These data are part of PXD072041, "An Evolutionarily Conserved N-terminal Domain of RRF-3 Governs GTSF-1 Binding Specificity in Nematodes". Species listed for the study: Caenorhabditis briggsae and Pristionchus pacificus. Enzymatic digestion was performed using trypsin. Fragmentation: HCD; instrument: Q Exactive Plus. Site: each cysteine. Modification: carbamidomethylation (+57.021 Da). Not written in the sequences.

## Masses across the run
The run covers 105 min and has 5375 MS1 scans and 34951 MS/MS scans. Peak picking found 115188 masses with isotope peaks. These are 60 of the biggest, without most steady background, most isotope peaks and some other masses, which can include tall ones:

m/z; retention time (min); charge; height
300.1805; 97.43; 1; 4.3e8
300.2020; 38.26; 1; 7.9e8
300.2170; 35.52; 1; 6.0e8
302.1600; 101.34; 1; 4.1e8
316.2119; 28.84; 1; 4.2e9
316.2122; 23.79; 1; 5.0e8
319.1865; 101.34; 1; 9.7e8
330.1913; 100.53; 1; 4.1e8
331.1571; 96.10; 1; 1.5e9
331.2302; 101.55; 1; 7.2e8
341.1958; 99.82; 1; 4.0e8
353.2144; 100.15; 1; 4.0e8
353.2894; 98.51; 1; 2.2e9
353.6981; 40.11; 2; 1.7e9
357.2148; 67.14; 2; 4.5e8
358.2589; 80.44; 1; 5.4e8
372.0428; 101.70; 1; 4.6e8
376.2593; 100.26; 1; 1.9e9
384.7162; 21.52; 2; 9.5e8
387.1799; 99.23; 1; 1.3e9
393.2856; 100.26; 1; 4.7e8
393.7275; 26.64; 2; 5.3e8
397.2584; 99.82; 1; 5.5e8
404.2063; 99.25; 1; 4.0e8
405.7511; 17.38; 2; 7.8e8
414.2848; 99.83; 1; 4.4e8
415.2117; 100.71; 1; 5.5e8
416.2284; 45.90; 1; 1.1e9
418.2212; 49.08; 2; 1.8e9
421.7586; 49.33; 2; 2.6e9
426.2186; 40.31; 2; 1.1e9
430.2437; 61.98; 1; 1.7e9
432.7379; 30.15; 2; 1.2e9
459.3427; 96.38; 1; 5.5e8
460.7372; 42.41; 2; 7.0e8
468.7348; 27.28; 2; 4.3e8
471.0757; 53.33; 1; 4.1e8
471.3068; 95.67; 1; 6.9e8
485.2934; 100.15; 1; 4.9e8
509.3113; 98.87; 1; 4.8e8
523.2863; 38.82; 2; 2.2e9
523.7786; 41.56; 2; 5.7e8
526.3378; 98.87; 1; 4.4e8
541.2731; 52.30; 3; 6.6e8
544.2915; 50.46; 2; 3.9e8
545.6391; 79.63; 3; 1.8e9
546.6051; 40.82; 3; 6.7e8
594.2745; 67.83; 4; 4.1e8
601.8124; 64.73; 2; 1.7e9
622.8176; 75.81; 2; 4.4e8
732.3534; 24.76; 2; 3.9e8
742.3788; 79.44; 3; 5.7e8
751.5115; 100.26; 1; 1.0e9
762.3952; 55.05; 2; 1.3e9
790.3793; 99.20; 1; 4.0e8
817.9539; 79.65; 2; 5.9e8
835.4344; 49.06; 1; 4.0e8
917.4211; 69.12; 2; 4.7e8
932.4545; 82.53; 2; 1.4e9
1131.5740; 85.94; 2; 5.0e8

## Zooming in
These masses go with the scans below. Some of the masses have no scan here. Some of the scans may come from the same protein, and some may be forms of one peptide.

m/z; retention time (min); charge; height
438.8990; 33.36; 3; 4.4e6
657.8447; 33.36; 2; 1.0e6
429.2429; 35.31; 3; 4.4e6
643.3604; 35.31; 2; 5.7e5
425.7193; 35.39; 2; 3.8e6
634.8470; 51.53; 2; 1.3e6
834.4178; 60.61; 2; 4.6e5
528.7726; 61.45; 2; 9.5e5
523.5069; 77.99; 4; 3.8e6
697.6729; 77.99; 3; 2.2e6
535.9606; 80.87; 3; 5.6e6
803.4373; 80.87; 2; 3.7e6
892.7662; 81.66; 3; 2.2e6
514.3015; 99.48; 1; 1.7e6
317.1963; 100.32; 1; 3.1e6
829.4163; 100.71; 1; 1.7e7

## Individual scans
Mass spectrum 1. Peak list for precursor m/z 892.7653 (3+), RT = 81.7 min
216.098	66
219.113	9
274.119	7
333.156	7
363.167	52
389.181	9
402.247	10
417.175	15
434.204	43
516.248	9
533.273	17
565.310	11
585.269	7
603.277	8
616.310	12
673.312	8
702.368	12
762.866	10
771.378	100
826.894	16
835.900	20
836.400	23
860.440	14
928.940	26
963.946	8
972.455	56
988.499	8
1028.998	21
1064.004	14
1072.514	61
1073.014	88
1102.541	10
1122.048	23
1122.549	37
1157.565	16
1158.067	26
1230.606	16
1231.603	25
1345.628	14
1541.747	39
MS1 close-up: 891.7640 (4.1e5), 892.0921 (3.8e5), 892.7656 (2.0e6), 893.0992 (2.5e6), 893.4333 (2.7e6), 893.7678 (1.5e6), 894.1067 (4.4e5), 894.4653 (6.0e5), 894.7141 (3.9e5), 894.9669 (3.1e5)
Likeliest peptide: TNFAVSLSWEPVDQNQGTHYQVR, probability 99%
Peaks accounted for: {"402.25": "y3", "565.31": "y4", "702.37": "y5", "860.44": "y7", "988.50": "y8", "1102.54": "y9", "1230.61": "y10", "1345.63": "y11", "673.31": "y11^2+", "1541.75": "y13", "771.38": "y13^2+", "835.90": "y14^2+", "928.94": "y15^2+", "972.46": "y16^2+", "1029.00": "y17^2+", "1072.51": "y18^2+", "1122.05": "y19^2+", "1157.57": "y20^2+", "216.10": "b2", "363.17": "b3", "434.20": "b4", "533.27": "b5", "762.87": "y13-17^2+", "826.89": "y14-18^2+", "963.95": "y16-17^2+", "1064.00": "y18-17^2+", "417.18": "b4-17", "516.25": "b5-17", "603.28": "b6-17", "219.11": "int. FA", "274.12": "int. SW", "333.16": "int. NFA", "836.40": "y14^2+ iso1", "1073.01": "y18^2+ iso1", "1122.55": "y19^2+ iso1", "1158.07": "y20^2+ iso1"}

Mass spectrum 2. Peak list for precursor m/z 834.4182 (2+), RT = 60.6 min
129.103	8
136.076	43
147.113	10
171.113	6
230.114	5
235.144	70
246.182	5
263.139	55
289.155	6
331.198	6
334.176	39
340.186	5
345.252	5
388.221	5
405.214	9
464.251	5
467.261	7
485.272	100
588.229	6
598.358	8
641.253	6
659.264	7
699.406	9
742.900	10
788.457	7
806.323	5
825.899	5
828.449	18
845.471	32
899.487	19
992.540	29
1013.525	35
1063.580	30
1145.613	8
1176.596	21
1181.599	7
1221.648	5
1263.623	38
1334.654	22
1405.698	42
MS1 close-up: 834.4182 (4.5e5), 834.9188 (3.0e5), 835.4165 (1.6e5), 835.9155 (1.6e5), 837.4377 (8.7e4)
Likeliest peptide: YVAASYNAETLPGPSK, probability 99%
Peaks accounted for: {"147.11": "y1", "331.20": "y3", "388.22": "y4", "485.27": "y5", "598.36": "y6", "699.41": "y7", "828.45": "y8", "899.49": "y9", "1013.53": "y10", "1176.60": "y11", "1263.62": "y12", "1334.65": "y13", "1405.70": "y14", "263.14": "b2", "334.18": "b3", "405.21": "b4", "129.10": "y1-18", "467.26": "y5-18", "235.14": "a2", "825.90": "precursor-17^2+", "171.11": "int. VA", "230.11": "int. AAS", "136.08": "imm(Y)"}

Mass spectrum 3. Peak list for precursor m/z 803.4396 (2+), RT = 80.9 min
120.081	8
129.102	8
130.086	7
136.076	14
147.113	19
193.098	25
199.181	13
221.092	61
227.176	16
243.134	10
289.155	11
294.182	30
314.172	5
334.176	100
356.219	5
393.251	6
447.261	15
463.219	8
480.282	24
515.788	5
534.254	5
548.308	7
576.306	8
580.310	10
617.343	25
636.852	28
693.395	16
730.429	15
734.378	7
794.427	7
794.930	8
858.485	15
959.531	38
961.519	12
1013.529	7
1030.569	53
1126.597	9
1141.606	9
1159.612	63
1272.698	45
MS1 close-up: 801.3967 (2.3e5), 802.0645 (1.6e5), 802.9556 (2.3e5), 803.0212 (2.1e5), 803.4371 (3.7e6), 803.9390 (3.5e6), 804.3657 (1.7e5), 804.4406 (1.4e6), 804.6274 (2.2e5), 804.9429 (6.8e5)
Likeliest peptide: GYILEATQLHSVFK, probability 99%
Peaks accounted for: {"147.11": "y1", "294.18": "y2", "393.25": "y3", "480.28": "y4", "617.34": "y5", "730.43": "y6", "858.49": "y7", "959.53": "y8", "1030.57": "y9", "515.79": "y9^2+", "1159.61": "y10", "580.31": "y10^2+", "1272.70": "y11", "636.85": "y11^2+", "693.40": "y12^2+", "221.09": "b2", "334.18": "b3", "447.26": "b4", "576.31": "b5", "1126.60": "b10", "129.10": "y1-18", "130.09": "y1-17", "1141.61": "y10-18", "193.10": "a2", "548.31": "a5", "794.43": "precursor-18^2+", "794.93": "precursor-17^2+", "199.18": "int. IL-28", "227.18": "int. IL", "243.13": "int. LE", "314.17": "int. LEA", "356.22": "int. ILE", "120.08": "imm(F)", "136.08": "imm(Y)"}

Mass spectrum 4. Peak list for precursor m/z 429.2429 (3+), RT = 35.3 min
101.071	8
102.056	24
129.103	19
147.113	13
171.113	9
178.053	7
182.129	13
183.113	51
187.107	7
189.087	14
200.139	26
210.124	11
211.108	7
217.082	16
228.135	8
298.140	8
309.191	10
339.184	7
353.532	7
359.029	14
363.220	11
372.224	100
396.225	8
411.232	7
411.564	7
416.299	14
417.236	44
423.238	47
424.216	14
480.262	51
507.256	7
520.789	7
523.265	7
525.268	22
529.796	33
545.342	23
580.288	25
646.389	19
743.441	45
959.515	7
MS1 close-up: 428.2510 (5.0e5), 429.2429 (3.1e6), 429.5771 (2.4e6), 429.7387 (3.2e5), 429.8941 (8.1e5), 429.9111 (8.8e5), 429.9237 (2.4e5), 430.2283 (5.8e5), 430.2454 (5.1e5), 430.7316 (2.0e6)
Likeliest peptide: QVVSEPTEIRK, probability 99%
Peaks accounted for: {"147.11": "y1", "416.30": "y3", "545.34": "y4", "646.39": "y5", "743.44": "y6", "372.22": "y6^2+", "959.52": "y8", "480.26": "y8^2+", "529.80": "y9^2+", "353.53": "y9^3+", "228.14": "b2", "129.10": "y1-18", "363.22": "y6-18^2+", "520.79": "y9-18^2+", "210.12": "b2-18", "211.11": "b2-17", "309.19": "b3-18", "396.23": "b4-18", "525.27": "b5-18", "101.07": "a1", "200.14": "a2", "423.24": "precursor-18^3+", "187.11": "int. VS", "189.09": "int. SE-28", "217.08": "int. SE", "102.06": "imm(E)"}

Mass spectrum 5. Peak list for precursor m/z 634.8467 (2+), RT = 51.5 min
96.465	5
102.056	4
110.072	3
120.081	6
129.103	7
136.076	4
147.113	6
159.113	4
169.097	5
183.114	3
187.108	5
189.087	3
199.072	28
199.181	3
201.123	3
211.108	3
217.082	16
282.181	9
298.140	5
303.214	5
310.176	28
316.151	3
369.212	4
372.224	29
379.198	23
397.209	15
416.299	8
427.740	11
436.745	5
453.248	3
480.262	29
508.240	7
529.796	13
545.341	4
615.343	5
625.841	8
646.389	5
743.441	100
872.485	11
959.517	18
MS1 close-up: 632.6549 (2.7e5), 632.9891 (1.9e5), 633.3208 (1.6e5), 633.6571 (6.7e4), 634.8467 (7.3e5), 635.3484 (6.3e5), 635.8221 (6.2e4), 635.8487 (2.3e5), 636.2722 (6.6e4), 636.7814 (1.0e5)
Relative to scan 4, the neutral mass is about 17.03 Da lighter. The peaks in common include that scan's y3, y4, y5, y6, y6^2+, y8, y8^2+ and y9^2+. Shifted by that mass: scan 4's b2 to 211.11.
Likeliest peptide: [-17.0265]-QVVSEPTEIRK, probability 99%
Peaks accounted for: {"147.11": "y1", "303.21": "y2", "416.30": "y3", "545.34": "y4", "646.39": "y5", "743.44": "y6", "372.22": "y6^2+", "872.49": "y7", "436.75": "y7^2+", "959.52": "y8", "480.26": "y8^2+", "529.80": "y9^2+", "211.11": "b2", "310.18": "b3", "397.21": "b4", "129.10": "y1-18", "427.74": "y7-18^2+", "379.20": "b4-18", "508.24": "b5-18", "183.11": "a2", "282.18": "a3", "369.21": "a4", "625.84": "precursor-18^2+", "159.11": "int. VS-28", "169.10": "int. VS-18", "187.11": "int. VS", "189.09": "int. SE-28", "199.07": "int. SE-18", "217.08": "int. SE", "298.14": "int. VSE-18", "316.15": "int. VSE", "102.06": "imm(E)"}

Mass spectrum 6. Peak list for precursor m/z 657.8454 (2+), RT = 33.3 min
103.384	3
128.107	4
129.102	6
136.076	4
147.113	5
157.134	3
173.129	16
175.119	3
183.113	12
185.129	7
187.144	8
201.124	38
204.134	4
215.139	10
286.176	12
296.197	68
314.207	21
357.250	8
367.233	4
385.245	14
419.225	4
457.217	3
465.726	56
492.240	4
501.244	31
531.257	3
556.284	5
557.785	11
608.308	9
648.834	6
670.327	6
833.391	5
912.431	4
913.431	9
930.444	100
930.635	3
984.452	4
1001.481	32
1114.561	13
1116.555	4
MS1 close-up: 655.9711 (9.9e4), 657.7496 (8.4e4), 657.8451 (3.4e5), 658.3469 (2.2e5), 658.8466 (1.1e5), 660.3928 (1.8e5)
Likeliest peptide: VTIAPYNHNTGK, probability 99%
Peaks accounted for: {"147.11": "y1", "204.13": "y2", "419.23": "y4", "556.28": "y5", "670.33": "y6", "833.39": "y7", "930.44": "y8", "465.73": "y8^2+", "1001.48": "y9", "501.24": "y9^2+", "1114.56": "y10", "557.79": "y10^2+", "608.31": "y11^2+", "201.12": "b2", "314.21": "b3", "385.25": "b4", "129.10": "y1-18", "912.43": "y8-18", "457.22": "y8-17^2+", "984.45": "y9-17", "492.24": "y9-18^2+", "183.11": "b2-18", "296.20": "b3-18", "367.23": "b4-18", "173.13": "a2", "357.25": "a4", "648.83": "precursor-18^2+", "157.13": "int. IA-28", "185.13": "int. IA", "187.14": "int. TI-28", "215.14": "int. TI", "286.18": "int. TIA", "136.08": "imm(Y)"}

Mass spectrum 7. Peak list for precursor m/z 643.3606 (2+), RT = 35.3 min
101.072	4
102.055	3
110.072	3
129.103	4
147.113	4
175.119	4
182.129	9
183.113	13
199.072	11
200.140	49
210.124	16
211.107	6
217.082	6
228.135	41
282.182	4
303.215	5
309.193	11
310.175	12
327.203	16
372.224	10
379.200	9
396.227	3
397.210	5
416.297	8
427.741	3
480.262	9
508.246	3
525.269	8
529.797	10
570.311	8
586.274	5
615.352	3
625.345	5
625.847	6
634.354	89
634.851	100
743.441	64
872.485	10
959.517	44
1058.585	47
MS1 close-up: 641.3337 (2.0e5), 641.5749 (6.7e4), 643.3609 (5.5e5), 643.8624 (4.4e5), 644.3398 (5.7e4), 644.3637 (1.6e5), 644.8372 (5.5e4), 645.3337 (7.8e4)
The same neutral mass as scan 4, in a different charge state and at about the same time. The peaks in common include scan 4's b2, y1, y3, y6, y6^2+, y8, y8^2+ and y9^2+.
Likeliest peptide: QVVSEPTEIRK, probability 99%
Peaks accounted for: {"147.11": "y1", "303.22": "y2", "416.30": "y3", "743.44": "y6", "372.22": "y6^2+", "872.49": "y7", "959.52": "y8", "480.26": "y8^2+", "1058.59": "y9", "529.80": "y9^2+", "228.14": "b2", "327.20": "b3", "570.31": "b10^2+", "129.10": "y1-18", "427.74": "y7-18^2+", "210.12": "b2-18", "211.11": "b2-17", "309.19": "b3-18", "310.18": "b3-17", "396.23": "b4-18", "397.21": "b4-17", "525.27": "b5-18", "101.07": "a1", "200.14": "a2", "634.35": "precursor-18^2+", "634.85": "precursor-17^2+", "199.07": "int. SE-18", "217.08": "int. SE", "102.06": "imm(E)"}

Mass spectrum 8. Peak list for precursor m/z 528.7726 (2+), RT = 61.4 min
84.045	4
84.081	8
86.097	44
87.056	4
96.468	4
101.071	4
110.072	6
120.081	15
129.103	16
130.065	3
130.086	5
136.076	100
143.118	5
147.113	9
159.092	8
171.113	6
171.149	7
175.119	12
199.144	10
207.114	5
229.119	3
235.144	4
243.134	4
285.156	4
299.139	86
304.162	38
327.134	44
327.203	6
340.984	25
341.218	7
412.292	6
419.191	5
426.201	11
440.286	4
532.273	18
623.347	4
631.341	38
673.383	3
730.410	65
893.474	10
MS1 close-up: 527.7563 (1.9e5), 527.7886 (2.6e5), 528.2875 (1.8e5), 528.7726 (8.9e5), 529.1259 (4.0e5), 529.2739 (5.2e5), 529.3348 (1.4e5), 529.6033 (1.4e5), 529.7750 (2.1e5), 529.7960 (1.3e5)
Likeliest peptide: YYVVIDER, probability 99%
Peaks accounted for: {"175.12": "y1", "304.16": "y2", "419.19": "y3", "532.27": "y4", "631.34": "y5", "730.41": "y6", "893.47": "y7", "327.13": "b2", "426.20": "b3", "299.14": "a2", "171.15": "int. VV-28", "199.14": "int. VV", "229.12": "int. ID", "84.05": "imm(E-18)", "86.10": "imm(L/I)", "136.08": "imm(Y)"}

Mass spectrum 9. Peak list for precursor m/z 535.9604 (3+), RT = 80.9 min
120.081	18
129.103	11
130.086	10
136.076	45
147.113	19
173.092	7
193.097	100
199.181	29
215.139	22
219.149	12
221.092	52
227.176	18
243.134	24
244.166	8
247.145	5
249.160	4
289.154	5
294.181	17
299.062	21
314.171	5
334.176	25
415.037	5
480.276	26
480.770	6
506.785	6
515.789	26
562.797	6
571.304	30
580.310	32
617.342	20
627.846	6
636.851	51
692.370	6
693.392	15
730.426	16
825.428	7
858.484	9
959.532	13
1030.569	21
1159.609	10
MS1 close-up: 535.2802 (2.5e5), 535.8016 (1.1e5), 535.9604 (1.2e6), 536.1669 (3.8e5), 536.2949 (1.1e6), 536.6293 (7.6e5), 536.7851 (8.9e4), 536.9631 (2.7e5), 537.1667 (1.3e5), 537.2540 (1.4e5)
Same neutral mass as scan 3, at another charge and at about the same time. Shared peaks include that scan's y7, y8, y9, y9^2+, y10, y10^2+, y11^2+ and y12^2+.
Likeliest peptide: GYILEATQLHSVFK, probability 99%
Peaks accounted for: {"147.11": "y1", "294.18": "y2", "617.34": "y5", "730.43": "y6", "858.48": "y7", "959.53": "y8", "1030.57": "y9", "515.79": "y9^2+", "1159.61": "y10", "580.31": "y10^2+", "636.85": "y11^2+", "693.39": "y12^2+", "221.09": "b2", "334.18": "b3", "129.10": "y1-18", "130.09": "y1-17", "506.79": "y9-18^2+", "571.30": "y10-18^2+", "627.85": "y11-18^2+", "193.10": "a2", "173.09": "int. AT", "199.18": "int. IL-28", "215.14": "int. LE-28", "219.15": "int. VF-28", "227.18": "int. IL", "243.13": "int. LE", "247.15": "int. VF", "314.17": "int. LEA", "120.08": "imm(F)", "136.08": "imm(Y)"}

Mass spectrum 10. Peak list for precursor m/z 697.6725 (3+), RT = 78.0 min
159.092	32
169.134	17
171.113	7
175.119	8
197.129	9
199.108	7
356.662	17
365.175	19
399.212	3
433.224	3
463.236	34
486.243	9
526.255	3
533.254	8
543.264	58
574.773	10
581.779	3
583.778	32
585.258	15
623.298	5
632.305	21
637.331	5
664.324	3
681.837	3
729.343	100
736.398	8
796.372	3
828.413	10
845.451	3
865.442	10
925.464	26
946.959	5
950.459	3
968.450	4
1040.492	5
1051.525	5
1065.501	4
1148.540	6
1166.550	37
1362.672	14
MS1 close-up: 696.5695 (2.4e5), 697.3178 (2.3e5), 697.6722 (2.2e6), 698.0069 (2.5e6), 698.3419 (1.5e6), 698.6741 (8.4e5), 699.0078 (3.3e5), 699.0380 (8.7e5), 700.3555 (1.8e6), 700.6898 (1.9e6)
Likeliest peptide: TPTSLHVEWDPVWGSSHR, probability 98%
Peaks accounted for: {"175.12": "y1", "399.21": "y3", "486.24": "y4", "543.26": "y5", "729.34": "y6", "365.18": "y6^2+", "828.41": "y7", "925.46": "y8", "463.24": "y8^2+", "1040.49": "y9", "796.37": "y13^2+", "946.96": "y16^2+", "199.11": "b2", "637.33": "b6", "736.40": "b7", "865.44": "b8", "433.22": "b8^2+", "1051.53": "b9", "1166.55": "b10", "583.78": "b10^2+", "632.31": "b11^2+", "1362.67": "b12", "681.84": "b12^2+", "356.66": "y6-17^2+", "1148.54": "b10-18", "574.77": "b10-18^2+", "623.30": "b11-18^2+", "171.11": "a2", "169.13": "int. PV-28", "197.13": "int. PV", "159.09": "imm(W)"}

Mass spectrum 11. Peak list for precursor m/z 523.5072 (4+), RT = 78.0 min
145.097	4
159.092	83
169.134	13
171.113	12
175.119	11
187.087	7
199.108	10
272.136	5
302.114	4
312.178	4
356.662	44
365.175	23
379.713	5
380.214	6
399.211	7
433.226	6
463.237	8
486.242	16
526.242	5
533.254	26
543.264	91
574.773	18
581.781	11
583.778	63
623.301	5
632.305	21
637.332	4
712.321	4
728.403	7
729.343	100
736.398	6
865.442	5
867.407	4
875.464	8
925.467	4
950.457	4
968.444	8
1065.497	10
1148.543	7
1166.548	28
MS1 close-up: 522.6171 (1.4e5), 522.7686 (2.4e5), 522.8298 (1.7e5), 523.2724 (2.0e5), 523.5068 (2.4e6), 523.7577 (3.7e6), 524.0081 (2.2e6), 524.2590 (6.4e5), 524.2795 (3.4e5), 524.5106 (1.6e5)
Same neutral mass as scan 10, at another charge and at about the same time. The peaks in common include that scan's y1, y3, y4, y5, y6, y6^2+, y8 and y8^2+.
Likeliest peptide: TPTSLHVEWDPVWGSSHR, probability 99%
Peaks accounted for: {"175.12": "y1", "312.18": "y2", "399.21": "y3", "486.24": "y4", "543.26": "y5", "272.14": "y5^2+", "729.34": "y6", "365.18": "y6^2+", "925.47": "y8", "463.24": "y8^2+", "199.11": "b2", "637.33": "b6", "736.40": "b7", "865.44": "b8", "433.23": "b8^2+", "1166.55": "b10", "583.78": "b10^2+", "632.31": "b11^2+", "526.24": "y5-17", "712.32": "y6-17", "356.66": "y6-17^2+", "1148.54": "b10-18", "574.77": "b10-18^2+", "623.30": "b11-18^2+", "171.11": "a2", "302.11": "int. WD", "159.09": "imm(W)"}

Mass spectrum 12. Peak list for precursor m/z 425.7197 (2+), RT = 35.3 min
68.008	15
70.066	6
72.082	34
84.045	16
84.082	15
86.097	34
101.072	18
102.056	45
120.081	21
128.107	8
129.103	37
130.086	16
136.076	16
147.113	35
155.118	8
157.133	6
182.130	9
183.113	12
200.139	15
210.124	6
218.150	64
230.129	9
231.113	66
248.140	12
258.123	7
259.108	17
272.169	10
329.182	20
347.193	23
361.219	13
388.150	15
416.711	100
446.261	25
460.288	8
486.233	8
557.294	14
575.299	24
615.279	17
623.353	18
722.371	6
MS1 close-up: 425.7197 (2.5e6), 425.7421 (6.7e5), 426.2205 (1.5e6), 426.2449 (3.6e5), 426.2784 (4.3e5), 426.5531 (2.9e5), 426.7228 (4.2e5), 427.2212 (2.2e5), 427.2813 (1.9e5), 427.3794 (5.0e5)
Likeliest peptide: QFEVEAK, probability 99%
Peaks accounted for: {"147.11": "y1", "218.15": "y2", "347.19": "y3", "446.26": "y4", "575.30": "y5", "722.37": "y6", "129.10": "y1-18", "130.09": "y1-17", "200.14": "y2-18", "329.18": "y3-18", "557.29": "y5-18", "258.12": "b2-18", "259.11": "b2-17", "388.15": "b3-17", "486.23": "b4-18", "615.28": "b5-18", "101.07": "a1", "248.14": "a2", "416.71": "precursor-18^2+", "72.08": "imm(V)", "84.05": "imm(E-18)", "84.08": "imm(K-17)", "102.06": "imm(E)", "120.08": "imm(F)"}

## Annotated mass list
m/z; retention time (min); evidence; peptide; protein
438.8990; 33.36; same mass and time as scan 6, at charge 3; VTIAPYNHNTGK; Fibronectin type-III domain-containing protein (A0A8R1UDF7)
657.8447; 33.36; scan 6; VTIAPYNHNTGK; Fibronectin type-III domain-containing protein (A0A8R1UDF7)
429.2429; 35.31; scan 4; QVVSEPTEIRK; Fibronectin type-III domain-containing protein (A0A8R1UDF7)
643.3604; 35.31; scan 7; QVVSEPTEIRK; Fibronectin type-III domain-containing protein (A0A8R1UDF7)
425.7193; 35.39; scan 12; QFEVEAK; Fibronectin type-III domain-containing protein (A0A8R1UDF7)
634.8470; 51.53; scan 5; [-17.0265]-QVVSEPTEIRK; Fibronectin type-III domain-containing protein (A0A8R1UDF7)
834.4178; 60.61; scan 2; YVAASYNAETLPGPSK; Fibronectin type-III domain-containing protein (A0A8R1UDF7)
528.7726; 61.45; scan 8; YYVVIDER; Fibronectin type-III domain-containing protein (A0A8R1UDF7)
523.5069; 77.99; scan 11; TPTSLHVEWDPVWGSSHR; Fibronectin type-III domain-containing protein (A0A8R1UDF7)
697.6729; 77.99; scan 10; TPTSLHVEWDPVWGSSHR; Fibronectin type-III domain-containing protein (A0A8R1UDF7)
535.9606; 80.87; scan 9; GYILEATQLHSVFK; Fibronectin type-III domain-containing protein (A0A8R1UDF7)
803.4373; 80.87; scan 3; GYILEATQLHSVFK; Fibronectin type-III domain-containing protein (A0A8R1UDF7)
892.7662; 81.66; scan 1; TNFAVSLSWEPVDQNQGTHYQVR; Fibronectin type-III domain-containing protein (A0A8R1UDF7)
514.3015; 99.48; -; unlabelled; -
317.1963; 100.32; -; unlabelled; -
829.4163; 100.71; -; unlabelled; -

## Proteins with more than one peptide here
- Scans 1, 2, 3, 4, 5, 6, 7, 8, 9, 10, 11 and 12: 8 peptides of Fibronectin type-III domain-containing protein (WBGene00107389, A0A8R1UDF7, Pristionchus pacificus). These scans cover residues 3363-3374, 3438-3469, 3478-3484, 3535-3557, 3624-3634, 3671-3678 and 3703-3718 of its 4352 residues.